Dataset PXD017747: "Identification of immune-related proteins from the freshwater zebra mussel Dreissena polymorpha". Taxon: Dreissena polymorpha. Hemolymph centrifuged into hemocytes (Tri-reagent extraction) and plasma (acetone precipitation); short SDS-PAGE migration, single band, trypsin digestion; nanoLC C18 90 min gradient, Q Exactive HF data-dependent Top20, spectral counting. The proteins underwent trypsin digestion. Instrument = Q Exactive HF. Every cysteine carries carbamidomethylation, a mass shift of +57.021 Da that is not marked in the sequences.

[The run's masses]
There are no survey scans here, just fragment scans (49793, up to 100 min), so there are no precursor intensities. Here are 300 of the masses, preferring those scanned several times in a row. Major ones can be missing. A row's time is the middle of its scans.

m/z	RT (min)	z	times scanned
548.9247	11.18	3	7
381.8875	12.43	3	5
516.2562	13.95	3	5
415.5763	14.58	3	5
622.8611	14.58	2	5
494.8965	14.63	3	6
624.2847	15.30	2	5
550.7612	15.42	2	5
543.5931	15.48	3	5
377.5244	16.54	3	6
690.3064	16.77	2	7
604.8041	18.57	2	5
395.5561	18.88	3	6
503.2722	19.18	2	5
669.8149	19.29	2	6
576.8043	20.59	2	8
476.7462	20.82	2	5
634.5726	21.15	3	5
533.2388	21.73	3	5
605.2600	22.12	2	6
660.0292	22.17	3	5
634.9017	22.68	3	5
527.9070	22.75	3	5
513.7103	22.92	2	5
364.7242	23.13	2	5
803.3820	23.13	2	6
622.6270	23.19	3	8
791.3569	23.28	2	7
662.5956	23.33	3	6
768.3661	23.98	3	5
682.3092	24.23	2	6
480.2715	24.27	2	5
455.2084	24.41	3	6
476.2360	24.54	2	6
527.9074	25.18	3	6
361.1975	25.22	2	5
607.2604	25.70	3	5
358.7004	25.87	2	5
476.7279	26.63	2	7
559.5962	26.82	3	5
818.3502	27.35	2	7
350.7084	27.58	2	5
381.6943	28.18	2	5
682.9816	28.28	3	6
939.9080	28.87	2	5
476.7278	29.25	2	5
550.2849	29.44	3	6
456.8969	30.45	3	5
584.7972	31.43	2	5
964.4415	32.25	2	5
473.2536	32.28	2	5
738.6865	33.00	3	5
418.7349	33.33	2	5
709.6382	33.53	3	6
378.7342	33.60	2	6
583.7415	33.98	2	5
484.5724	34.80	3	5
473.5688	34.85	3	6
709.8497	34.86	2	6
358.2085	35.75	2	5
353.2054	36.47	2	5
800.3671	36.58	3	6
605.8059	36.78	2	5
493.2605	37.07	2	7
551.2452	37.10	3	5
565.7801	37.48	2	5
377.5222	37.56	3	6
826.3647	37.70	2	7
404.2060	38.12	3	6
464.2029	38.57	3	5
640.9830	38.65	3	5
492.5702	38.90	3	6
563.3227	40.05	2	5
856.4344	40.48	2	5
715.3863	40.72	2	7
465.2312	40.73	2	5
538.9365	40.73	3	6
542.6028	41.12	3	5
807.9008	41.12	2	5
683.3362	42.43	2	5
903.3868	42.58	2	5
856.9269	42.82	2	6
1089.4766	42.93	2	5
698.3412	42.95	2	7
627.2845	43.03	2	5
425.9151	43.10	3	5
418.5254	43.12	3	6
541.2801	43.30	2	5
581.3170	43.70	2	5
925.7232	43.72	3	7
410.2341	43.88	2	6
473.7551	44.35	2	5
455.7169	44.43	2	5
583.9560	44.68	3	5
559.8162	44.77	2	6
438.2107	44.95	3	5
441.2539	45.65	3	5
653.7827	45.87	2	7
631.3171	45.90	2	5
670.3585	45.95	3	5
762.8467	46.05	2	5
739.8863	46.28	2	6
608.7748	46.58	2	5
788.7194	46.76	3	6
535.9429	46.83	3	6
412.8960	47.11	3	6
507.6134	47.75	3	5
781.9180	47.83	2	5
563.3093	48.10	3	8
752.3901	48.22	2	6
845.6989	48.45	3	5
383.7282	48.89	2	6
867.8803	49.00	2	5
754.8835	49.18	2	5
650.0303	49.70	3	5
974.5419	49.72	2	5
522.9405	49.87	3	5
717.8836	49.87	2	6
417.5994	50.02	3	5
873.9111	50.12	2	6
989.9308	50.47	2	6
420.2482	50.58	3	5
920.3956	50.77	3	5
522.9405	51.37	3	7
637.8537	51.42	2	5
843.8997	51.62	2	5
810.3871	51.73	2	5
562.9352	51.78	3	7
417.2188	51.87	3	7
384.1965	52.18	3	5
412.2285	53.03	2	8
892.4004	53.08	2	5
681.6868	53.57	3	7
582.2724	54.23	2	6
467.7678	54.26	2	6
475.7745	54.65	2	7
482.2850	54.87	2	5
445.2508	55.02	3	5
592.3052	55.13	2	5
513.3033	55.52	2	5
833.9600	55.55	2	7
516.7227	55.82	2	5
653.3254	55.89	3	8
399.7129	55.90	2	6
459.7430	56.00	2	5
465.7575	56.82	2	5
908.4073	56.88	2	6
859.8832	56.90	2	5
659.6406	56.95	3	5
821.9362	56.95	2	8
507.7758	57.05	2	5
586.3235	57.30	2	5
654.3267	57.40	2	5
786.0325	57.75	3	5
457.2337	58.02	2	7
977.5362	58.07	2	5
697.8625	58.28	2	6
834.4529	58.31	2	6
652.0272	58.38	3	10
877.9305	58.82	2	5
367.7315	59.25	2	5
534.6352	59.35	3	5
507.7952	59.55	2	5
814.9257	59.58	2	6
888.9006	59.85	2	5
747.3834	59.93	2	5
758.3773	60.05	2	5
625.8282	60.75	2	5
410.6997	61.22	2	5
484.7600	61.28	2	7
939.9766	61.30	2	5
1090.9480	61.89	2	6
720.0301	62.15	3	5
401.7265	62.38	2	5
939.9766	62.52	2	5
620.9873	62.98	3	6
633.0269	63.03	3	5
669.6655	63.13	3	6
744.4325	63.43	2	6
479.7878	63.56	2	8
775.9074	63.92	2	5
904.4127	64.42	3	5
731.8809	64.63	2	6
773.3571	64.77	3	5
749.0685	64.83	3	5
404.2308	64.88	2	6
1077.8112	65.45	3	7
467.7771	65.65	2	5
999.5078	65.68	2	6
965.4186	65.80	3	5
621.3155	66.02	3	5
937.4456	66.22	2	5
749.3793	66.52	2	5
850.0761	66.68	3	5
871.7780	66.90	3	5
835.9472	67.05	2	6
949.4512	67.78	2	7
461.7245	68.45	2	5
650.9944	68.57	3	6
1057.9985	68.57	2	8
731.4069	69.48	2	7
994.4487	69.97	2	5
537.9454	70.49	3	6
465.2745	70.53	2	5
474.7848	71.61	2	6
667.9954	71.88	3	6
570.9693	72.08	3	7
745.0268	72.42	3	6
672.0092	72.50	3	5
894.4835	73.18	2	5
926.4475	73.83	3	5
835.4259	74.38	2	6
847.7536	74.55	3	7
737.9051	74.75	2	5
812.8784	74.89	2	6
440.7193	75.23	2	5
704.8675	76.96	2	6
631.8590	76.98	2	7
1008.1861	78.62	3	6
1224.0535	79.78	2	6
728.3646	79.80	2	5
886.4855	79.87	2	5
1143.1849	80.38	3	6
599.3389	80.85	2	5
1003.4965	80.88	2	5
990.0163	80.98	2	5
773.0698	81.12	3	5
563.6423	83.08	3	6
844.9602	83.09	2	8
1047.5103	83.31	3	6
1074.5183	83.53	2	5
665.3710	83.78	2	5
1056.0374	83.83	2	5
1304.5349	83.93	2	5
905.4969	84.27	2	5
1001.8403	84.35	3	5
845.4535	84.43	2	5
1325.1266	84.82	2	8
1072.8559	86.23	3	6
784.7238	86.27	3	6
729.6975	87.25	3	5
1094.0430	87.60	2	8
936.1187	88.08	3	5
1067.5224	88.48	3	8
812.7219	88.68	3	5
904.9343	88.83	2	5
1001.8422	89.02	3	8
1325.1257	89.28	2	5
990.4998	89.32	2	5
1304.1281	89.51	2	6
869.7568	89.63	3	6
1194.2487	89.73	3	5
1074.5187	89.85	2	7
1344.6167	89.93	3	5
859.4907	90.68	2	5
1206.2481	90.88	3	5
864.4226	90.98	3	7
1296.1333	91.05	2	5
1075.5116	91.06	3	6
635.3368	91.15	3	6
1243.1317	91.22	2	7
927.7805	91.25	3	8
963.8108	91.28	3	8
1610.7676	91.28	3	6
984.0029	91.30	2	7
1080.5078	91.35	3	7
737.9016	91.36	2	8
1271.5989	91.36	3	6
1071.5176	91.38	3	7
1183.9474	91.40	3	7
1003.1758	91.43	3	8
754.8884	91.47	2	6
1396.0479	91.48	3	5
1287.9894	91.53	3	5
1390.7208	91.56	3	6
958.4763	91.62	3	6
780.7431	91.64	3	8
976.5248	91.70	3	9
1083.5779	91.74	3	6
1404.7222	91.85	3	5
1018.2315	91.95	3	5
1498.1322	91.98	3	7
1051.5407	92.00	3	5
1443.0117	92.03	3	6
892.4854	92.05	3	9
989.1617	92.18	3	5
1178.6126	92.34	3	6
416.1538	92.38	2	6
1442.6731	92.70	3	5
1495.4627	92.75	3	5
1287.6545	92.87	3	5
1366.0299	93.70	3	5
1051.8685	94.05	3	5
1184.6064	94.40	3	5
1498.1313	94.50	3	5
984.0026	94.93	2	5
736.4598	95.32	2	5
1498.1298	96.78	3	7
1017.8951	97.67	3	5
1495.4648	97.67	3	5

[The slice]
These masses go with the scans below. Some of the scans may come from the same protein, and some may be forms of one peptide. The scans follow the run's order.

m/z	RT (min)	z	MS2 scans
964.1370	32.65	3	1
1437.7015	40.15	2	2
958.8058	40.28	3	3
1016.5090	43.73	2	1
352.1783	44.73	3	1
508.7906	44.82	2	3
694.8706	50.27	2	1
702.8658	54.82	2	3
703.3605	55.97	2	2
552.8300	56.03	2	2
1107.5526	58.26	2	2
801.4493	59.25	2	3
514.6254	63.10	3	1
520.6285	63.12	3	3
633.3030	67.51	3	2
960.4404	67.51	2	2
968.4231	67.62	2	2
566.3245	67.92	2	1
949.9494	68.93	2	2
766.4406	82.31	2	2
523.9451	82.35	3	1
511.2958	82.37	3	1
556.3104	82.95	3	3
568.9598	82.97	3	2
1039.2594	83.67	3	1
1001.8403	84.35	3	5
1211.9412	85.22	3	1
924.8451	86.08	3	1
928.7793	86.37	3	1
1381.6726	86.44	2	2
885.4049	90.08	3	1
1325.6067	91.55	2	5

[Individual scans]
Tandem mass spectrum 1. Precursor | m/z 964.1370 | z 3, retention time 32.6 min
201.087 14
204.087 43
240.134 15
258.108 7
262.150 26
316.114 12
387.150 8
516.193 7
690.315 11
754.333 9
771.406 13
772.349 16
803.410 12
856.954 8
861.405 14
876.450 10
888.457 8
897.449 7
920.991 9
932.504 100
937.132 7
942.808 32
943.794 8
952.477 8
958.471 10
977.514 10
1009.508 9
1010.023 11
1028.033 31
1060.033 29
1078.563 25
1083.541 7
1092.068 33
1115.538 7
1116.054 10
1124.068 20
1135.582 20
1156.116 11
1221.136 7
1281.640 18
Best match: AEGEEKQTNQAVLISM(ox)QRPGSQTESR [confident, 99%]
From: Uncharacterized protein (DPMN_108715, A0A9D4K9F4)
Annotation: 201.087 b(2); 258.108 b(3); 262.150 y(2); 316.114 int(EGE); 387.150 b(4); 516.193 b(5); 690.315 y(12)²⁺; 754.333 b(7)-H2O; 771.406 y(14)-CH4SO²⁺; 772.349 b(7); 803.410 y(14)²⁺; 861.405 y(8); 888.457 y(16)²⁺; 897.449 y(24)³⁺; 942.808 p-CH4SO³⁺; 952.477 y(17)²⁺; 958.471 p-NH3³⁺; 977.514 y(18)-CH4SO²⁺; 1009.508 y(18)²⁺; 1028.033 y(19)-CH4SO²⁺; 1060.033 y(19)²⁺; 1083.541 b(20)-H2O²⁺; 1092.068 y(20)-CH4SO²⁺; 1115.538 y(20)-NH3²⁺; 1124.068 y(20)²⁺

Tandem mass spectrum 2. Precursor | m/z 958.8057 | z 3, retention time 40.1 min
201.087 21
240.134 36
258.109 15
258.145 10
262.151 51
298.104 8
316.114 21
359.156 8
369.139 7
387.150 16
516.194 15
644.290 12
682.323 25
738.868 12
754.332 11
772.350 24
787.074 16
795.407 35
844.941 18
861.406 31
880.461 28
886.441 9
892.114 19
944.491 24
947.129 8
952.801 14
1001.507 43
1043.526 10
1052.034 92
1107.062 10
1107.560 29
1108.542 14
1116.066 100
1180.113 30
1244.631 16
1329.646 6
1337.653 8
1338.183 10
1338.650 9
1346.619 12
Relative to scan 1, this peptide measures about 15.99 Da lighter. Recurring here: scan 1's b(2), b(3), b(4), b(5), b(7), y(2) and y(8). Shifted by that mass, divided by the ion's charge: scan 1's y(12)²⁺ to 682.323, y(14)²⁺ to 795.407, y(16)²⁺ to 880.461, y(17)²⁺ to 944.491, y(18)²⁺ to 1001.507.
Best match: AEGEEKQTNQAVLISMQRPGSQTESR [confident, 99%]
From: Uncharacterized protein (DPMN_108715, A0A9D4K9F4)
Annotation: 201.087 b(2); 240.134 int(EK-H2O); 258.109 b(3); 258.145 int(EK); 262.151 y(2); 298.104 int(EGE-H2O); 316.114 int(EGE); 359.156 a(4); 369.139 b(4)-H2O; 387.150 b(4); 516.194 b(5); 644.290 b(6); 682.323 y(12)²⁺; 738.868 y(13)²⁺; 754.332 b(7)-H2O; 772.350 b(7); 795.407 y(14)²⁺; 844.941 y(15)²⁺; 861.406 y(8); 880.461 y(16)²⁺; 892.114 y(24)³⁺; 944.491 y(17)²⁺; 952.801 p-H2O³⁺; 1001.507 y(18)²⁺; 1043.526 y(19)-NH3²⁺; 1052.034 y(19)²⁺; 1107.062 y(20)-H2O²⁺; 1107.560 y(20)-NH3²⁺; 1116.066 y(20)²⁺; 1180.113 y(21)²⁺; 1244.631 y(22)²⁺; 1337.653 y(24)²⁺; 1346.619 y(12)-NH3

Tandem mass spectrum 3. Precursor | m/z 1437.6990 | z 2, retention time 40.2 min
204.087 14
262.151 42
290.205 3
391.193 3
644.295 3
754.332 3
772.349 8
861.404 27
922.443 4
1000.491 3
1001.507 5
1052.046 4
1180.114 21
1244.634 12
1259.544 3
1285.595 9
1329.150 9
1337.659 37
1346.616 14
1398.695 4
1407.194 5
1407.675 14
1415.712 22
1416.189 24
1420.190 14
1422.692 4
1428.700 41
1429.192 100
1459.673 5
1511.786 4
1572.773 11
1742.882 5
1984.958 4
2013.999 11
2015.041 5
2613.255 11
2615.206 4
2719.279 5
The same neutral mass as scan 2, in a different charge state and at about the same time. The peaks in common include scan 2's b(7), y(2), y(8), y(18)²⁺, y(19)²⁺, y(21)²⁺, y(22)²⁺ and y(24)²⁺.
Best match: AEGEEKQTNQAVLISMQRPGSQTESR [fairly confident, 90%]
From: Uncharacterized protein (DPMN_108715, A0A9D4K9F4)
Annotation: 262.151 y(2); 391.193 y(3); 644.295 b(6); 754.332 b(7)-H2O; 772.349 b(7); 861.404 y(8); 1000.491 y(9)-NH3; 1001.507 y(18)²⁺; 1052.046 y(19)²⁺; 1180.114 y(21)²⁺; 1244.634 y(22)²⁺; 1285.595 b(12); 1329.150 y(24)-NH3²⁺; 1337.659 y(24)²⁺; 1346.616 y(12)-NH3; 1398.695 b(13); 1428.700 p-H2O²⁺; 1429.192 p-NH3²⁺; 1459.673 y(13)-NH3; 1511.786 b(14); 1572.773 y(14)-NH3; 1742.882 y(16)-NH3; 1984.958 y(18)-NH3; 2013.999 b(18); 2613.255 b(24)

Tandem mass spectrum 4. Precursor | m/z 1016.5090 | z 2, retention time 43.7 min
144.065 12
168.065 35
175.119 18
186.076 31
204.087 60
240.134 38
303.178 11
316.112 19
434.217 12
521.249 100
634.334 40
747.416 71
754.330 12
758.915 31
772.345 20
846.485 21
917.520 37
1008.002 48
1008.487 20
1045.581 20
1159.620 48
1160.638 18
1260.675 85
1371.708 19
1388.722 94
Best match: AEGEEKQTNQAVLISMQR [confident, 99%]
From: Uncharacterized protein (DPMN_108715, A0A9D4K9F4)
Annotation: 175.119 y(1); 303.178 y(2); 316.112 int(EGE); 434.217 y(3); 521.249 y(4); 634.334 y(5); 747.416 y(6); 754.330 b(7)-H2O; 758.915 y(13)²⁺; 772.345 b(7); 846.485 y(7); 917.520 y(8); 1008.002 p-NH3²⁺; 1045.581 y(9); 1159.620 y(10); 1260.675 y(11); 1371.708 y(12)-NH3; 1388.722 y(12)

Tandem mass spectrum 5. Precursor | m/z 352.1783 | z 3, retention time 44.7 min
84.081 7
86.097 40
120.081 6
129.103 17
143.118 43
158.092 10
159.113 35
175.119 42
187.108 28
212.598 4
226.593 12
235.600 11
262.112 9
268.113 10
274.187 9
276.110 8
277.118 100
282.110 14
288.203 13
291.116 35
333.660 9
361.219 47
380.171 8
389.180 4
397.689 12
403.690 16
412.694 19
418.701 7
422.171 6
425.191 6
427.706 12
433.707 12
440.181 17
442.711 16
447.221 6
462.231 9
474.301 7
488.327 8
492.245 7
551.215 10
Best match: AVGVSEISVR, carrying a calcium ion in place of two protons (+37.947 Da) at an undetermined site [fairly confident, 90%]
From: Uncharacterized protein (DPMN_108715, A0A9D4K9F4)
Annotation: 86.097 imm L/I; 143.118 a(2); 158.092 y(1)-NH3; 175.119 y(1); 274.187 y(2); 361.219 y(3); 433.707 y(8)-H2O²⁺; 442.711 y(8)²⁺; 474.301 y(4); 492.245 y(9)²⁺

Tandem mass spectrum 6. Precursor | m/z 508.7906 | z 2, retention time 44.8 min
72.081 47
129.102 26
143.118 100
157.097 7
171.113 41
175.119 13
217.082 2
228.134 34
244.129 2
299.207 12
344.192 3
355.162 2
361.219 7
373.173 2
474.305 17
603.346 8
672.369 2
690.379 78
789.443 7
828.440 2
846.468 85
Relative to scan 5, the neutral mass is about 37.95 Da lighter. Shared peaks include scan 5's y(1), y(3) and y(4).
Best match: AVGVSEISVR [confident, 99%]
From: Uncharacterized protein (DPMN_108715, A0A9D4K9F4)
Annotation: 72.081 imm V; 129.102 int(VG-CO); 143.118 a(2); 157.097 int(VG); 171.113 b(2); 175.119 y(1); 217.082 int(SE); 228.134 b(3); 244.129 int(GVS); 344.192 y(3)-NH3; 361.219 y(3); 373.173 int(GVSE); 474.305 y(4); 603.346 y(5); 672.369 y(6)-H2O; 690.379 y(6); 789.443 y(7); 846.468 y(8)

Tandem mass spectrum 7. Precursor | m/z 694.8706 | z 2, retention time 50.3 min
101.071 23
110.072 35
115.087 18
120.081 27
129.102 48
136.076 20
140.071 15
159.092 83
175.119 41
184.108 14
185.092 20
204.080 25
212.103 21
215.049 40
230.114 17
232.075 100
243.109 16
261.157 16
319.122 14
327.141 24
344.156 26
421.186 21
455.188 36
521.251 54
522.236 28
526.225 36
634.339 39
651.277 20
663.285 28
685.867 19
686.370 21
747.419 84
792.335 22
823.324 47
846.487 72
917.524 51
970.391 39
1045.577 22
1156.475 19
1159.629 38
Against scan 4, this peptide measures about 643.28 Da lighter. Shared peaks include scan 4's y(1), y(4), y(5), y(6), y(7), y(8), y(9) and y(10).
Best match: QTNQAVLISMQR [confident, 99%]
From: Uncharacterized protein (DPMN_108715, A0A9D4K9F4)
Annotation: 101.071 a(1); 175.119 y(1); 212.103 b(2)-H2O; 230.114 b(2); 243.109 int(NQ); 344.156 b(3); 455.188 b(4)-NH3; 521.251 y(4); 526.225 b(5)-NH3; 634.339 y(5); 685.867 p-H2O²⁺; 686.370 p-H2O²⁺+i; 747.419 y(6); 846.487 y(7); 917.524 y(8); 1045.577 y(9); 1159.629 y(10)

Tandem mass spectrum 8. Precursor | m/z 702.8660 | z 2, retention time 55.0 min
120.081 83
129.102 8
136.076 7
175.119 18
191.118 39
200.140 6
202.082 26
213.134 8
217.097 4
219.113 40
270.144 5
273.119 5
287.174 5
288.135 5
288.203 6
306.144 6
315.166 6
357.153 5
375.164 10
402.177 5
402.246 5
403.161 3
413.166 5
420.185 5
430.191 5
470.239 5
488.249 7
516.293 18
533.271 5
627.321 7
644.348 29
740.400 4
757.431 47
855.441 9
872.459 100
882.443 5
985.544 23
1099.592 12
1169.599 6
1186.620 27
Best match: FASNIDLQNNIR [confident, 99%]
From: Uncharacterized protein (DPMN_108715, A0A9D4K9F4)
Annotation: 120.081 imm F; 175.119 y(1); 191.118 a(2); 202.082 int(SN); 219.113 b(2); 273.119 int(ASN); 288.135 b(3)-H2O; 288.203 y(2); 306.144 b(3); 315.166 int(SNI); 357.153 int(QNN); 402.177 b(4)-H2O; 402.246 y(3); 403.161 b(4)-NH3; 420.185 b(4); 430.191 int(SNID); 470.239 int(LQNN); 516.293 y(4); 533.271 b(5); 627.321 y(5)-NH3; 644.348 y(5); 740.400 y(6)-NH3; 757.431 y(6); 872.459 y(7); 985.544 y(8); 1099.592 y(9); 1169.599 y(10)-NH3; 1186.620 y(10)

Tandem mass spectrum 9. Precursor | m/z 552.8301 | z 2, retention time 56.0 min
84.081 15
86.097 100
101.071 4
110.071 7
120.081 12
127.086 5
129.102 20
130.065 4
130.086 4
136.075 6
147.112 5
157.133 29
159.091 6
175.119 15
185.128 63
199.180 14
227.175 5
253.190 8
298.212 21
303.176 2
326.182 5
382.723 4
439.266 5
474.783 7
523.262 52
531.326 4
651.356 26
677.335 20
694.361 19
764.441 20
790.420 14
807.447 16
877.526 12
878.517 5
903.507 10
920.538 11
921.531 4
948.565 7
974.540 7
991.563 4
Best match: not identified

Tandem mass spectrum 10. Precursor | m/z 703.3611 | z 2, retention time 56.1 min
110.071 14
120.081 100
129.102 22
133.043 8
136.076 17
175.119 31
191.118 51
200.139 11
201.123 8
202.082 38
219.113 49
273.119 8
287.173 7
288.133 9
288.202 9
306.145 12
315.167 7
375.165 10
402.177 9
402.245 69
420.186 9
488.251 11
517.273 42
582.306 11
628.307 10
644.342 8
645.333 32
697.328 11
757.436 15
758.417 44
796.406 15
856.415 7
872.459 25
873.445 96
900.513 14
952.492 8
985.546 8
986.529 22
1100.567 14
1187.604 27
Against scan 8, the neutral mass is about 0.99 Da heavier. The peaks in common include that scan's b(2), b(3), b(4), y(1), y(2) and y(3). Moved by the same mass: scan 8's y(4) to 517.273, y(5) to 645.333, y(6) to 758.417, y(7) to 873.445, y(8) to 986.529.
Best match: FASNIDLQN(deam)NIR [fairly confident, 90%]; else FASNIDLQNN(deam)IR [doubtful, 5%]
Too few site-determining ions to place the modification firmly.
From: Uncharacterized protein (DPMN_108715, A0A9D4K9F4)
Annotation (top candidate): 120.081 imm F; 175.119 y(1); 191.118 a(2); 202.082 int(SN); 219.113 b(2); 273.119 int(ASN); 288.133 b(3)-H2O; 288.202 y(2); 306.145 b(3); 315.167 int(SNI); 402.177 b(4)-H2O; 402.245 y(3); 420.186 b(4); 517.273 y(4); 628.307 y(5)-NH3; 645.333 y(5); 758.417 y(6); 856.415 y(7)-NH3; 873.445 y(7); 986.529 y(8); 1100.567 y(9); 1187.604 y(10)

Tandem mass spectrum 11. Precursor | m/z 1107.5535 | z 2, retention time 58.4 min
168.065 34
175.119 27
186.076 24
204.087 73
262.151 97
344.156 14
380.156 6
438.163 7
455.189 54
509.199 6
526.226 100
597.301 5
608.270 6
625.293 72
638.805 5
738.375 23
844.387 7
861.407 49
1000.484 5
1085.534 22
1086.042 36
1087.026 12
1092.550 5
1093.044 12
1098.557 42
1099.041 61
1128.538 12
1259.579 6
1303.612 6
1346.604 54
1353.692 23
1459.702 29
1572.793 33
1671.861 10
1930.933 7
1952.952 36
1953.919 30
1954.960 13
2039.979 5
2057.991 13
Relative to scan 3, this peptide measures about 660.29 Da lighter. The peaks in common include that scan's y(2) and y(8). Shifted by that mass: scan 3's b(12) to 625.293 (b(6) here), b(18) to 1353.692 (b(12) here), b(24) to 1952.952 (b(18) here).
Best match: (pyro)-QTNQAVLISMQRPGSQTESR [fairly confident, 90%]
From: Uncharacterized protein (DPMN_108715, A0A9D4K9F4)
Annotation: 175.119 y(1); 262.151 y(2); 344.156 int(TNQ); 438.163 b(4)-NH3; 455.189 b(4); 509.199 b(5)-NH3; 526.226 b(5); 597.301 a(6); 608.270 b(6)-NH3; 625.293 b(6); 638.805 y(11)²⁺; 738.375 b(7); 844.387 y(8)-NH3; 861.407 y(8); 1000.484 y(9)-NH3; 1098.557 p-H2O²⁺; 1099.041 p-NH3²⁺; 1128.538 y(10)-NH3; 1259.579 y(11)-NH3; 1346.604 y(12)-NH3; 1353.692 b(12); 1459.702 y(13)-NH3; 1572.793 y(14)-NH3; 1671.861 y(15)-NH3; 1952.952 b(18); 2039.979 b(19)

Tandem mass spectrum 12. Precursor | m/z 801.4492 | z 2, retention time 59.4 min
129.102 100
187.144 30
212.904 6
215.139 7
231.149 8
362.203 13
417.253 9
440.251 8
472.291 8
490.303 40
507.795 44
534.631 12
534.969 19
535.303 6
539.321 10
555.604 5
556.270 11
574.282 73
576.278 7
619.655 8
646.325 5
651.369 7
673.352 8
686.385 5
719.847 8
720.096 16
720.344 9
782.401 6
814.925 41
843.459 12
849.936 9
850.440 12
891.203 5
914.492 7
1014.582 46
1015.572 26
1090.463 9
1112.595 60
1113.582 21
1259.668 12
Best match: TIKFPTAGLVPDSQK [confident, 99%]
From: Uncharacterized protein (DPMN_108715, A0A9D4K9F4)
Annotation: 129.102 y(1)-H2O; 187.144 a(2); 215.139 b(2); 362.203 y(3); 440.251 int(PTAGL); 472.291 b(4)-H2O; 490.303 b(4); 539.321 int(PTAGLV); 556.270 y(5)-H2O; 574.282 y(5); 673.352 y(6); 843.459 y(8); 914.492 y(9); 1112.595 y(11); 1259.668 y(12)

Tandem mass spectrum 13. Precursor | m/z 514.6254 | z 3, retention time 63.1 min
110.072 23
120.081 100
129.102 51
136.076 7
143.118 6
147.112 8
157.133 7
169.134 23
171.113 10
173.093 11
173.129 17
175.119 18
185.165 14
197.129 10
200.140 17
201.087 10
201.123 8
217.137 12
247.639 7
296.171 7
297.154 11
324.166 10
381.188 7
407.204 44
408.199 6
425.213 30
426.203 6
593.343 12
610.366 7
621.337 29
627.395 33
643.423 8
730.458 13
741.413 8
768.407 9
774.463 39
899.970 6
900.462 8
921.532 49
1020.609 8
Best match: QGGVT(-h2o)PVFFNIRPK [doubtful, 35%]
From: Uncharacterized protein (DPMN_108715, A0A9D4K9F4), if the peptide is right
Annotation: 120.081 imm F; 129.102 y(1)-H2O; 147.112 y(1); 169.134 int(PV-CO); 197.129 int(PV); 297.154 int(GGVT(-h2o)); 324.166 b(4)-H2O; 407.204 b(5)-H2O; 425.213 b(5); 593.343 a(7); 610.366 y(5)-NH3; 621.337 b(7); 627.395 y(5); 768.407 b(8); 774.463 y(6); 921.532 y(7); 1020.609 y(8)

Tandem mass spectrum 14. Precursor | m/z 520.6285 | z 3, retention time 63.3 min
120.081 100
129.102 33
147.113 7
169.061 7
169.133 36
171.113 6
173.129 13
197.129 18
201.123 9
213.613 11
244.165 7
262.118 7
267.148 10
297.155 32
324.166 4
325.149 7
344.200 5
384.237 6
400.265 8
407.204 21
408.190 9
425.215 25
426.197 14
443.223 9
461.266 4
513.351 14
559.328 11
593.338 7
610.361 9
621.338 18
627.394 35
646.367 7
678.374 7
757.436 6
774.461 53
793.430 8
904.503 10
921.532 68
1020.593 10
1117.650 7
Best match: QGGVTPVFFNIRPK [confident, 99%]
From: Uncharacterized protein (DPMN_108715, A0A9D4K9F4)
Annotation: 120.081 imm F; 129.102 y(1)-H2O; 147.113 y(1); 169.061 b(2)-NH3; 169.133 int(PV-CO); 173.129 int(VT-CO); 197.129 int(PV); 201.123 int(VT); 244.165 y(2); 262.118 int(FN); 324.166 b(4)-H2O; 325.149 b(4)-NH3; 384.237 int(NIR); 400.265 y(3); 425.215 b(5)-H2O; 426.197 b(5)-NH3; 443.223 b(5); 461.266 y(7)²⁺; 513.351 y(4); 559.328 y(9)²⁺; 610.361 y(5)-NH3; 621.338 b(7)-H2O; 627.394 y(5); 757.436 y(6)-NH3; 774.461 y(6); 904.503 y(7)-NH3; 921.532 y(7); 1020.593 y(8); 1117.650 y(9)

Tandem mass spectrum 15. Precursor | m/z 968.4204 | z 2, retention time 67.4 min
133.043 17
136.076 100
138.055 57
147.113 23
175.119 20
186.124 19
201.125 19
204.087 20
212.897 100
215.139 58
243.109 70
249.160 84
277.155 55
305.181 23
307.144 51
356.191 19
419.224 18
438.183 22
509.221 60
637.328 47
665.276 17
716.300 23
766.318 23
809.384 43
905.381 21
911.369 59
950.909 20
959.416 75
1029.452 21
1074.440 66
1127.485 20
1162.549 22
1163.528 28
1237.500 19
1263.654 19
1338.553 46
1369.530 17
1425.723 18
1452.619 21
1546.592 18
Best match: YILDNQNLDGDFANTGK, carrying a calcium ion in place of two protons (+37.947 Da) at an undetermined site [tentative, 40%]
From: Uncharacterized protein (DPMN_108715, A0A9D4K9F4), if the peptide is right
Annotation: 136.076 imm Y; 147.113 y(1); 186.124 y(2)-H2O; 249.160 a(2); 277.155 b(2); 305.181 y(3); 356.191 int(QNL); 419.224 y(4); 637.328 y(6); 809.384 y(8); 959.416 p-H2O²⁺; 1127.485 b(9); 1546.592 y(14)

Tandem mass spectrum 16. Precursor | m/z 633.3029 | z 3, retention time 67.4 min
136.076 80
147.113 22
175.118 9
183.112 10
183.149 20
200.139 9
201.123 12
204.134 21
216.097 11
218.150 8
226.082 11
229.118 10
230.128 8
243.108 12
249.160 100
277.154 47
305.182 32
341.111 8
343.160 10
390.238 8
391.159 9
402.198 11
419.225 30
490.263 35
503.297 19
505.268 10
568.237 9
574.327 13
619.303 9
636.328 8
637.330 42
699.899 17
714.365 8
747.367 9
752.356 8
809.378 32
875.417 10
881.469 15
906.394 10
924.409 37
Best match: YILDNQNLDGDFANTGK [confident, 99%]
From: Uncharacterized protein (DPMN_108715, A0A9D4K9F4)
Annotation: 136.076 imm Y; 147.113 y(1); 201.123 int(LD-CO); 204.134 y(2); 216.097 int(NT); 229.118 int(LD); 243.108 int(NQ); 249.160 a(2); 277.154 b(2); 305.182 y(3); 343.160 int(LDN); 390.238 b(3); 391.159 int(GDFA); 402.198 y(4)-NH3; 419.225 y(4); 490.263 y(5); 505.268 b(4); 619.303 b(5); 637.330 y(6); 747.367 b(6); 752.356 y(7); 809.378 y(8); 906.394 y(9)-H2O; 924.409 y(9)

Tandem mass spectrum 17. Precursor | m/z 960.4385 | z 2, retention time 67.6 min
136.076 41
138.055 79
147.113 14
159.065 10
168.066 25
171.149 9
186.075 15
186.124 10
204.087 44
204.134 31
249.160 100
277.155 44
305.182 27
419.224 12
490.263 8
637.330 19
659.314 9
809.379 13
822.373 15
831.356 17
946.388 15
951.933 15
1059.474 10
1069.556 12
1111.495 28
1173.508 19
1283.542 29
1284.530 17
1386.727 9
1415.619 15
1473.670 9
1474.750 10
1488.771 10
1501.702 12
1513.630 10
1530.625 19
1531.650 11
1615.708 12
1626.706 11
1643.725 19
Against scan 16, this peptide measures about 21.98 Da heavier. Shared peaks include that scan's b(2), y(1), y(2), y(3), y(4), y(5), y(6) and y(8). Shifted by that mass: scan 16's y(9) to 946.388.
Best match: YILDNQNLDGDFANTGK, carrying a sodium ion in place of a proton (+21.982 Da) at an undetermined site [fairly confident, 90%]
From: Uncharacterized protein (DPMN_108715, A0A9D4K9F4)
Annotation: 136.076 imm Y; 147.113 y(1); 186.124 y(2)-H2O; 204.134 y(2); 249.160 a(2); 277.155 b(2); 305.182 y(3); 419.224 y(4); 490.263 y(5); 637.330 y(6); 809.379 y(8); 822.373 y(15)²⁺; 946.388 y(9); 951.933 p-NH3²⁺; 1059.474 y(10); 1111.495 b(9); 1173.508 y(11); 1283.542 b(11); 1415.619 y(13); 1513.630 y(14)-NH3; 1615.708 b(14); 1626.706 y(15)-NH3; 1643.725 y(15)

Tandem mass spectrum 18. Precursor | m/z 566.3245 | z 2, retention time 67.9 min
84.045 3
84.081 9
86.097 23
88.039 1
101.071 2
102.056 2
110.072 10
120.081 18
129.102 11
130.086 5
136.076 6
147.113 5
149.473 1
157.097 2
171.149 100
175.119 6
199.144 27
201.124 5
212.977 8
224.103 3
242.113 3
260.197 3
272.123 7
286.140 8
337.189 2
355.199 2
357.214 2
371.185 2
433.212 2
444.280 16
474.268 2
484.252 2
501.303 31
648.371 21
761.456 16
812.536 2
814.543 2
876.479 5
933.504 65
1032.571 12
Best match: VVGDLFGPSLK [confident, 99%]
From: Uncharacterized protein (DPMN_108715, A0A9D4K9F4)
Annotation: 84.081 imm K-NH3; 86.097 imm L/I; 88.039 imm D; 120.081 imm F; 129.102 y(1)-H2O; 130.086 y(1)-NH3; 147.113 y(1); 157.097 int(VG); 171.149 a(2); 199.144 b(2); 201.124 int(SL); 224.103 int(GPS-H2O); 242.113 int(GPS); 260.197 y(2); 272.123 int(VGD); 286.140 int(GDL); 355.199 int(GPSL); 444.280 y(4); 501.303 y(5); 648.371 y(6); 761.456 y(7); 876.479 y(8); 933.504 y(9); 1032.571 y(10)

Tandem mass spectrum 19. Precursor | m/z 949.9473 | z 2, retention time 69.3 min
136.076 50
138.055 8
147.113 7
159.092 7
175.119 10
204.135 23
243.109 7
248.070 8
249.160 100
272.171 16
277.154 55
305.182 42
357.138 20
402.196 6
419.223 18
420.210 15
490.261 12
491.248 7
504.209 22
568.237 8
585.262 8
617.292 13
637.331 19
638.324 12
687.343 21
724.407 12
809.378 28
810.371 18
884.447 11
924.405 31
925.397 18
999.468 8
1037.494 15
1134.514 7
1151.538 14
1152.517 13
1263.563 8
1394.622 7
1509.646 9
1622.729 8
Compared with scan 16, the neutral mass is about 0.99 Da heavier. Recurring here: scan 16's y(1), y(2), y(3), y(4), y(5), y(6), y(8) and y(9).
Best match: YILDNQN(deam)LDGDFANTGK [leaning, 65%]; else YILDN(deam)QNLDGDFANTGK [doubtful, 20%]; else YILDNQ(deam)NLDGDFANTGK [doubtful, 10%]
Too few site-determining ions to place the modification firmly.
From: Uncharacterized protein (DPMN_108715, A0A9D4K9F4)
Annotation (top candidate): 136.076 imm Y; 147.113 y(1); 204.135 y(2); 243.109 int(NQ); 249.160 a(2); 277.154 b(2); 305.182 y(3); 402.196 y(4)-NH3; 419.223 y(4); 490.261 y(5); 637.331 y(6); 809.378 y(8); 924.405 y(9); 1037.494 y(10); 1134.514 y(11)-H2O; 1152.517 y(11); 1394.622 y(13); 1509.646 y(14); 1622.729 y(15)

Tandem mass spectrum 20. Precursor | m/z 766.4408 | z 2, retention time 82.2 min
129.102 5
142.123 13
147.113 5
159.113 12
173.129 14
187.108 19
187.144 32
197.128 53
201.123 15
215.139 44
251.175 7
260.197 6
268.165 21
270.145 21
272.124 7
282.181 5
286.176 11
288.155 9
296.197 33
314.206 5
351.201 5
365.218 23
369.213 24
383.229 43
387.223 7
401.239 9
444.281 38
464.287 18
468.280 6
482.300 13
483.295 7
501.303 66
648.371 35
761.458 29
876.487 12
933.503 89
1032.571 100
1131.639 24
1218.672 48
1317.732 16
Relative to scan 18, this peptide measures about 400.23 Da heavier. The peaks in common include that scan's y(2), y(4), y(5), y(6), y(7), y(8), y(9) and y(10).
Best match: ITVSVVGDLFGPSLK [confident, 99%]
From: Uncharacterized protein (DPMN_108715, A0A9D4K9F4)
Annotation: 129.102 y(1)-H2O; 147.113 y(1); 159.113 int(VS-CO); 173.129 int(TV-CO); 187.108 int(VS); 187.144 a(2); 197.128 b(2)-H2O; 201.123 int(TV); 215.139 b(2); 260.197 y(2); 268.165 int(VSV-H2O); 270.145 int(TVS-H2O); 272.124 int(VGD); 286.176 int(VSV); 288.155 int(TVS); 296.197 b(3)-H2O; 314.206 b(3); 383.229 b(4)-H2O; 387.223 int(TVSV); 401.239 b(4); 444.281 y(4); 482.300 b(5)-H2O; 483.295 y(5)-H2O; 501.303 y(5); 648.371 y(6); 761.458 y(7); 876.487 y(8); 933.503 y(9); 1032.571 y(10); 1131.639 y(11); 1218.672 y(12); 1317.732 y(13)

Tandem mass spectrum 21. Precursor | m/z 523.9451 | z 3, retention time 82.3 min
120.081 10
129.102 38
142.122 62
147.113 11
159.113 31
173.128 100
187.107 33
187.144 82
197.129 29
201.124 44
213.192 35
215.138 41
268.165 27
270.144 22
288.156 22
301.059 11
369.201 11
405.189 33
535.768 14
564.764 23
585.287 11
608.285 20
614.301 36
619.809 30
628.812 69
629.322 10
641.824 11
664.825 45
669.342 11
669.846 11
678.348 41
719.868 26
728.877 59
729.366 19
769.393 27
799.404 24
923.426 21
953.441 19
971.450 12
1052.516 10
Against scan 20, this peptide measures about 37.95 Da heavier. Shared peaks include scan 20's b(2) and y(1). Shifted by that mass: scan 20's y(9) to 971.450.
Best match: ITVSVVGDLFGPSLK + a calcium ion in place of two protons (+37.947 Da) (site open) [fairly confident, 90%]
From: Uncharacterized protein (DPMN_108715, A0A9D4K9F4)
Annotation: 120.081 imm F; 129.102 y(1)-H2O; 147.113 y(1); 159.113 int(VS-CO); 173.128 int(TV-CO); 187.107 int(VS); 187.144 a(2); 197.129 b(2)-H2O; 201.124 int(TV); 215.138 b(2); 270.144 int(TVS-H2O); 288.156 int(TVS); 535.768 y(10)²⁺; 585.287 y(11)²⁺; 619.809 y(12)-H2O²⁺; 628.812 y(12)²⁺; 669.342 y(13)-H2O²⁺; 669.846 y(13)-NH3²⁺; 678.348 y(13)²⁺; 719.868 y(14)-H2O²⁺; 728.877 y(14)²⁺; 953.441 y(9)-H2O; 971.450 y(9); 1052.516 y(10)-H2O

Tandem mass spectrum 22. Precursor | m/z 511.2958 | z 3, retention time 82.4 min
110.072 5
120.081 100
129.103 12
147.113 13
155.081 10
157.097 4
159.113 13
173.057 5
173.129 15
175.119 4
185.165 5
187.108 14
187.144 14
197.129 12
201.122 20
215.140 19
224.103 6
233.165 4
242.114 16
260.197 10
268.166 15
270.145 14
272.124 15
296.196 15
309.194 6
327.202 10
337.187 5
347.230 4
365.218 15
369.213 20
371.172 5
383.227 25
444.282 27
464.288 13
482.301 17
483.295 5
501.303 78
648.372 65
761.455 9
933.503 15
Same neutral mass as scan 20, at another charge and at about the same time. Shared peaks include scan 20's b(2), y(1), y(2), y(4), y(5), y(6), y(7) and y(9).
Best match: ITVSVVGDLFGPSLK [confident, 99%]
From: Uncharacterized protein (DPMN_108715, A0A9D4K9F4)
Annotation: 120.081 imm F; 129.103 y(1)-H2O; 147.113 y(1); 155.081 int(GP); 157.097 int(VG); 159.113 int(VS-CO); 173.057 int(GD); 173.129 int(TV-CO); 187.108 int(VS); 187.144 a(2); 197.129 b(2)-H2O; 201.122 int(TV); 215.140 b(2); 224.103 int(GPS-H2O); 242.114 int(GPS); 260.197 y(2); 272.124 int(VGD); 296.196 b(3)-H2O; 347.230 y(3); 383.227 b(4)-H2O; 444.282 y(4); 482.301 b(5)-H2O; 483.295 y(5)-H2O; 501.303 y(5); 648.372 y(6); 761.455 y(7); 933.503 y(9)

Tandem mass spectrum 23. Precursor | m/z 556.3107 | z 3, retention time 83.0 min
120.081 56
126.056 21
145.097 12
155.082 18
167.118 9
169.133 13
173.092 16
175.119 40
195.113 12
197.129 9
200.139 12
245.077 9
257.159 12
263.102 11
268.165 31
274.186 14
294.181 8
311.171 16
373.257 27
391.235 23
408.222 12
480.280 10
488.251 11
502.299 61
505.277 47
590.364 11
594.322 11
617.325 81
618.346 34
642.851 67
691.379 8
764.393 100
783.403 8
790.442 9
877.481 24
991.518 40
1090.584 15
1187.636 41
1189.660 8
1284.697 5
Best match: ATIPPPVNIFDEVVR [confident, 99%]
From: Uncharacterized protein (DPMN_108715, A0A9D4K9F4)
Annotation: 120.081 imm F; 145.097 a(2); 155.082 b(2)-H2O; 167.118 int(PP-CO); 169.133 int(PV-CO); 173.092 b(2); 175.119 y(1); 195.113 int(PP); 197.129 int(PV); 245.077 int(DE); 257.159 y(2)-NH3; 263.102 int(FD); 268.165 b(3)-H2O; 274.186 y(2); 294.181 int(PPV); 311.171 int(PVN); 373.257 y(3); 391.235 int(PPPV); 408.222 int(PPVN); 480.280 b(5); 502.299 y(4); 505.277 int(PPPVN); 594.322 y(10)²⁺; 617.325 y(5); 642.851 y(11)²⁺; 691.379 y(12)²⁺; 764.393 y(6); 790.442 b(8); 877.481 y(7); 991.518 y(8); 1090.584 y(9); 1187.636 y(10); 1284.697 y(11)

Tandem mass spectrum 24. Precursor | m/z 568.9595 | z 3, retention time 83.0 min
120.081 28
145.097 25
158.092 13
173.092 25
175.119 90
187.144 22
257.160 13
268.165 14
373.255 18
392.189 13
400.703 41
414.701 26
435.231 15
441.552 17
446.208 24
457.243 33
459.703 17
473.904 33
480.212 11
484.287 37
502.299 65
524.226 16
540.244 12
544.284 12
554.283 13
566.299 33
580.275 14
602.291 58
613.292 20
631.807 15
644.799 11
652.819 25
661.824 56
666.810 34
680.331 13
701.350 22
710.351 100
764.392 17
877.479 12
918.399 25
Best match: none found

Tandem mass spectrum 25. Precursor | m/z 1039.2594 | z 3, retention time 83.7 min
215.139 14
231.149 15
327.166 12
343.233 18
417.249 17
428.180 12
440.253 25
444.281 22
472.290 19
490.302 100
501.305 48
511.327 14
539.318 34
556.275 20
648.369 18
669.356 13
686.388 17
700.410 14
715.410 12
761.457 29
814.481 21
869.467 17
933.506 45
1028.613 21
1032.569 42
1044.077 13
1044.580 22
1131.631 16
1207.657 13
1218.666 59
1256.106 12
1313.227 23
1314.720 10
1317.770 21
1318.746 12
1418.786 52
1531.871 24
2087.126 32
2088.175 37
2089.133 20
Best match: TIKFPTAGLVPDSQKITVSVVGDLFGPSLK with an M+1 precursor [fairly confident, 90%]
From: Uncharacterized protein (DPMN_108715, A0A9D4K9F4)
Annotation: 215.139 b(2); 327.166 int(PTAG); 343.233 b(3); 428.180 int(PDSQ); 440.253 int(PTAGL); 444.281 y(4); 472.290 b(4)-H2O; 490.302 b(4); 501.305 y(5); 539.318 int(PTAGLV); 556.275 int(PDSQK); 648.369 y(6); 669.356 int(PDSQKI); 761.457 y(7); 933.506 y(9); 1028.613 b(10); 1032.569 y(10); 1044.077 y(20)²⁺; 1044.580 y(20)²⁺+i; 1131.631 y(11); 1218.666 y(12); 1313.227 y(26)²⁺; 1418.786 y(14); 1531.871 y(15); 2087.126 y(20)

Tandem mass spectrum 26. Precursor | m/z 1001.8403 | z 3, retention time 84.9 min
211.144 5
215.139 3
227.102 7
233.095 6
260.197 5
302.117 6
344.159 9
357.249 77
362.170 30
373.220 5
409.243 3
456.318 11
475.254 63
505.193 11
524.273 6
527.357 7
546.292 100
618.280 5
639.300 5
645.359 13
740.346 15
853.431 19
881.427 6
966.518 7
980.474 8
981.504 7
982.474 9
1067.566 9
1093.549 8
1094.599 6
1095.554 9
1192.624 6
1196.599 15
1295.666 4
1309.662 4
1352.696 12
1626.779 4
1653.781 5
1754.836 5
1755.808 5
Best match: LKFSPEYDIVSVDSAGVETIITDDYVK [confident, 99%]
From: Uncharacterized protein (DPMN_108715, A0A9D4K9F4)
Annotation: 409.243 y(3); 475.254 y(8)-NH3²⁺; 505.193 int(PEYD); 524.273 y(4); 618.280 int(PEYDI); 639.300 y(5); 740.346 y(6); 853.431 y(7); 966.518 y(8); 980.474 b(8); 1067.566 y(9); 1093.549 b(9); 1192.624 b(10); 1196.599 y(10); 1295.666 y(11); 1352.696 y(12)

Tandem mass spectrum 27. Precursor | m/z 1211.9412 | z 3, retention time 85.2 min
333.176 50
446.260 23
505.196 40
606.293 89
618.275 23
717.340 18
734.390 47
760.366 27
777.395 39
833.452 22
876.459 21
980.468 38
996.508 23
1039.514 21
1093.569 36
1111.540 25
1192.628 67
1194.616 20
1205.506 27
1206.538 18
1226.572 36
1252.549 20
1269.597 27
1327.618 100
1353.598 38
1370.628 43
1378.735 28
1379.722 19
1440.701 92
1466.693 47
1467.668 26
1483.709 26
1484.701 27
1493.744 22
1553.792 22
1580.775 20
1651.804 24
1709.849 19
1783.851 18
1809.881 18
Best match: no confident match

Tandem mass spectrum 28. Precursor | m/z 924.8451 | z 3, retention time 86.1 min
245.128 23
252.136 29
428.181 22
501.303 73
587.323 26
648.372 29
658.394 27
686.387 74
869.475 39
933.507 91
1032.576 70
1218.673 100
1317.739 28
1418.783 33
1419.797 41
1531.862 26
Against scan 20, the neutral mass is about 1240.65 Da heavier. Recurring here: that scan's y(5), y(6), y(9), y(10), y(12) and y(13).
Best match: FPTAGLVPDSQKITVSVVGDLFGPSLK [fairly confident, 90%]
From: Uncharacterized protein (DPMN_108715, A0A9D4K9F4)
Annotation: 245.128 b(2); 428.181 int(PDSQ); 501.303 y(5); 587.323 b(6); 648.372 y(6); 658.394 a(7); 686.387 b(7); 933.507 y(9); 1032.576 y(10); 1218.673 y(12); 1317.739 y(13); 1418.783 y(14); 1419.797 y(14)+i; 1531.862 y(15)

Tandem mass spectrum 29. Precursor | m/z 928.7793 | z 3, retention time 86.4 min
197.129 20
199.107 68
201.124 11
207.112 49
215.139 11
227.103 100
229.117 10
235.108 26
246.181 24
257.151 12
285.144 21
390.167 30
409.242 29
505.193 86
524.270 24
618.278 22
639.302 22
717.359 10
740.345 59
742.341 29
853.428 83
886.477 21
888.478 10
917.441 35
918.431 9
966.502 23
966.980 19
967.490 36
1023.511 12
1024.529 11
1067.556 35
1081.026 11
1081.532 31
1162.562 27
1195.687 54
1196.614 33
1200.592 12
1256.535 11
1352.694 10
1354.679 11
Compared with scan 26, this peptide measures about 219.18 Da lighter. The peaks in common include that scan's y(4), y(5), y(6), y(7), y(8), y(9), y(10) and y(12).
Best match: FSPEYDIVSVDSAGVETIITDDYVK plus a sodium ion in place of a proton (+21.982 Da), site not determined [fairly confident, 90%]
From: Uncharacterized protein (DPMN_108715, A0A9D4K9F4)
Annotation: 197.129 int(TI-H2O); 199.107 int(PE-CO); 201.124 int(DI-CO); 207.112 a(2); 215.139 int(TI); 227.103 int(PE); 229.117 int(DI); 235.108 b(2); 246.181 y(2); 390.167 int(PEY); 409.242 y(3); 505.193 int(PEYD); 524.270 y(4); 618.278 int(PEYDI); 639.302 y(5); 740.345 y(6); 853.428 y(7); 917.441 y(17)²⁺; 966.502 y(8); 966.980 y(18)²⁺; 967.490 y(18)²⁺+i; 1023.511 y(19)²⁺; 1067.556 y(9); 1081.026 y(20)²⁺; 1162.562 y(21)²⁺; 1196.614 y(10); 1256.535 b(11)-H2O; 1352.694 y(12)

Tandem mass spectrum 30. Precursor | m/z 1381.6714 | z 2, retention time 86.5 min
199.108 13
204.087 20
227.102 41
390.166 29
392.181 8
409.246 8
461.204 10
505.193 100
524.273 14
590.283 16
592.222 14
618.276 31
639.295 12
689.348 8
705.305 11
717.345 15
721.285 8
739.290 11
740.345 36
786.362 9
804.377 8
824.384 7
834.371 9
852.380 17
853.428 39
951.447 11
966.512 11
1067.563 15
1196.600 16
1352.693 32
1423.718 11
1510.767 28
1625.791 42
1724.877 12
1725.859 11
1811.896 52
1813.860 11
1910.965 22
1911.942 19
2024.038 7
Compared with scan 29, this peptide measures about 21.99 Da lighter. Shared peaks include that scan's y(4), y(5), y(6), y(7), y(8), y(9), y(10) and y(12).
Best match: FSPEYDIVSVDSAGVETIITDDYVK [confident, 99%]
From: Uncharacterized protein (DPMN_108715, A0A9D4K9F4)
Annotation: 199.108 int(PE-CO); 227.102 int(PE); 390.166 int(PEY); 392.181 int(YDI); 409.246 y(3); 461.204 b(4); 505.193 int(PEYD); 524.273 y(4); 618.276 int(PEYDI); 639.295 y(5); 717.345 int(PEYDIV); 721.285 b(6)-H2O; 739.290 b(6); 740.345 y(6); 824.384 a(7); 834.371 b(7)-H2O; 852.380 b(7); 853.428 y(7); 951.447 b(8); 966.512 y(8); 1067.563 y(9); 1196.600 y(10); 1352.693 y(12); 1423.718 y(13); 1510.767 y(14); 1625.791 y(15); 1724.877 y(16); 1811.896 y(17); 1910.965 y(18); 2024.038 y(19)

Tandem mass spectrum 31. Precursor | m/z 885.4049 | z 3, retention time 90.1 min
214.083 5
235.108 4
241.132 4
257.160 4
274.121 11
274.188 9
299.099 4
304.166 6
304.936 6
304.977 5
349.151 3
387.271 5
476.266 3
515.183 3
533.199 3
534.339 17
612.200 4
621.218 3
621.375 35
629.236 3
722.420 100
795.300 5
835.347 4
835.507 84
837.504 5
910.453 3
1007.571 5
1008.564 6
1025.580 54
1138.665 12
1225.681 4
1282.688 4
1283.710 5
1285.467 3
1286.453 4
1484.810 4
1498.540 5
Best match: GDGSFSNFGDADDSGSLW(kyn)LTSFIVR [tentative, 40%]
From: Uncharacterized protein (DPMN_108715, A0A9D4K9F4), if the peptide is right
Annotation: 235.108 int(SF); 257.160 y(2)-NH3; 274.188 y(2); 299.099 b(4)-H2O; 304.166 int(LW(kyn)); 349.151 int(FSN); 387.271 y(3); 533.199 b(6)-H2O; 534.339 y(4); 621.375 y(5); 722.420 y(6); 795.300 b(8)-NH3; 835.507 y(7); 1007.571 y(8)-H2O; 1008.564 y(8)-NH3; 1025.580 y(8); 1138.665 y(9); 1225.681 y(10); 1285.467 b(13); 1498.540 b(16)-H2O

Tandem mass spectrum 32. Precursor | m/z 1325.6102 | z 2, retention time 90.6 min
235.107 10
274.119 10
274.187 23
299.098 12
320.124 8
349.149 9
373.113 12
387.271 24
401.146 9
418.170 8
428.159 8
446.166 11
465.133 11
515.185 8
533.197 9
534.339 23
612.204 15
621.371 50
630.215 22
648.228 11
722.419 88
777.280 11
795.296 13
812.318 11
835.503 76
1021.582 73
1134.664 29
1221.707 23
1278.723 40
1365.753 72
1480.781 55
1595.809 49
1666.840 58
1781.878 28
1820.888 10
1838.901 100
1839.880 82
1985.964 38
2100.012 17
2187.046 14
Best match: GDGSFSNFGDADDSGSLWLTSFIVR [confident, 99%]
From: Uncharacterized protein (DPMN_108715, A0A9D4K9F4)
Annotation: 235.107 int(SF); 274.187 y(2); 299.098 b(4)-H2O; 320.124 int(FGD); 349.149 int(FSN); 387.271 y(3); 446.166 b(5)-H2O; 533.197 b(6)-H2O; 534.339 y(4); 621.371 y(5); 648.228 b(7)-NH3; 722.419 y(6); 795.296 b(8)-NH3; 812.318 b(8); 835.503 y(7); 1021.582 y(8); 1134.664 y(9); 1221.707 y(10); 1278.723 y(11); 1365.753 y(12); 1480.781 y(13); 1595.809 y(14); 1666.840 y(15); 1781.878 y(16); 1820.888 y(17)-H2O; 1838.901 y(17); 1985.964 y(18); 2100.012 y(19); 2187.046 y(20)

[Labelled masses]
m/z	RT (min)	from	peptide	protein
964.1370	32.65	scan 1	AEGEEKQTNQAVLISM(ox)QRPGSQTESR	Uncharacterized protein (A0A9D4K9F4)
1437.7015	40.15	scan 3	AEGEEKQTNQAVLISMQRPGSQTESR	Uncharacterized protein (A0A9D4K9F4)
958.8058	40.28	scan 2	AEGEEKQTNQAVLISMQRPGSQTESR	Uncharacterized protein (A0A9D4K9F4)
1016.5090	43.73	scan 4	AEGEEKQTNQAVLISMQR	Uncharacterized protein (A0A9D4K9F4)
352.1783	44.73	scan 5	AVGVSEISVR, carrying a calcium ion in place of two protons (+37.947 Da) at an undetermined site	Uncharacterized protein (A0A9D4K9F4)
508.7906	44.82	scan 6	AVGVSEISVR	Uncharacterized protein (A0A9D4K9F4)
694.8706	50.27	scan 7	QTNQAVLISMQR	Uncharacterized protein (A0A9D4K9F4)
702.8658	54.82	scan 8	FASNIDLQNNIR	Uncharacterized protein (A0A9D4K9F4)
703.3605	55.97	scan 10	FASNIDLQN(deam)NIR (site uncertain)	Uncharacterized protein (A0A9D4K9F4)
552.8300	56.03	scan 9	not assigned	-
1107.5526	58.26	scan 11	(pyro)-QTNQAVLISMQRPGSQTESR	Uncharacterized protein (A0A9D4K9F4)
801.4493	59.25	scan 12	TIKFPTAGLVPDSQK	Uncharacterized protein (A0A9D4K9F4)
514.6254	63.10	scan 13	QGGVT(-h2o)PVFFNIRPK (only a guess)	Uncharacterized protein (A0A9D4K9F4), if the peptide is right
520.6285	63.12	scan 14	QGGVTPVFFNIRPK	Uncharacterized protein (A0A9D4K9F4)
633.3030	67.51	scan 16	YILDNQNLDGDFANTGK	Uncharacterized protein (A0A9D4K9F4)
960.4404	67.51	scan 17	YILDNQNLDGDFANTGK with a sodium ion in place of a proton (+21.982 Da) (unlocalised)	Uncharacterized protein (A0A9D4K9F4)
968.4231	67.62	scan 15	YILDNQNLDGDFANTGK and a calcium ion in place of two protons (+37.947 Da), position not fixed by the fragments (only a guess)	Uncharacterized protein (A0A9D4K9F4), if the peptide is right
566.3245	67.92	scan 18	VVGDLFGPSLK	Uncharacterized protein (A0A9D4K9F4)
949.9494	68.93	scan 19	YILDNQN(deam)LDGDFANTGK (site uncertain)	Uncharacterized protein (A0A9D4K9F4)
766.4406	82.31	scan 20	ITVSVVGDLFGPSLK	Uncharacterized protein (A0A9D4K9F4)
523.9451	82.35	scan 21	ITVSVVGDLFGPSLK with a calcium ion in place of two protons (+37.947 Da); the site is not settled	Uncharacterized protein (A0A9D4K9F4)
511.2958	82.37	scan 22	ITVSVVGDLFGPSLK	Uncharacterized protein (A0A9D4K9F4)
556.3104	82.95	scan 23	ATIPPPVNIFDEVVR	Uncharacterized protein (A0A9D4K9F4)
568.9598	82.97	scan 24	not assigned	-
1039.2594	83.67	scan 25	TIKFPTAGLVPDSQKITVSVVGDLFGPSLK with an M+1 precursor	Uncharacterized protein (A0A9D4K9F4)
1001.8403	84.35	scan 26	LKFSPEYDIVSVDSAGVETIITDDYVK	Uncharacterized protein (A0A9D4K9F4)
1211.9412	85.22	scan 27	not assigned	-
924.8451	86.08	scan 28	FPTAGLVPDSQKITVSVVGDLFGPSLK	Uncharacterized protein (A0A9D4K9F4)
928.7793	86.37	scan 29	FSPEYDIVSVDSAGVETIITDDYVK plus a sodium ion in place of a proton (+21.982 Da), site not determined	Uncharacterized protein (A0A9D4K9F4)
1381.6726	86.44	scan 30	FSPEYDIVSVDSAGVETIITDDYVK	Uncharacterized protein (A0A9D4K9F4)
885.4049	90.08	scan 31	GDGSFSNFGDADDSGSLW(kyn)LTSFIVR (only a guess)	Uncharacterized protein (A0A9D4K9F4), if the peptide is right
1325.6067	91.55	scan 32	GDGSFSNFGDADDSGSLWLTSFIVR	Uncharacterized protein (A0A9D4K9F4)

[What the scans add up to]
- Scans 1, 2, 3, 4, 5, 6, 7, 8, 10, 11, 12, 14, 16, 17, 18, 19, 20, 21, 22, 23, 25, 26, 28, 29, 30 and 32: 17 peptides of Uncharacterized protein (DPMN_108715, A0A9D4K9F4). These scans cover residues 849-875, 881-919, 925-980, 1016-1027, 1043-1067 and 1075-1091 of its 1146 residues. Scans 13, 15 and 31 may belong here too.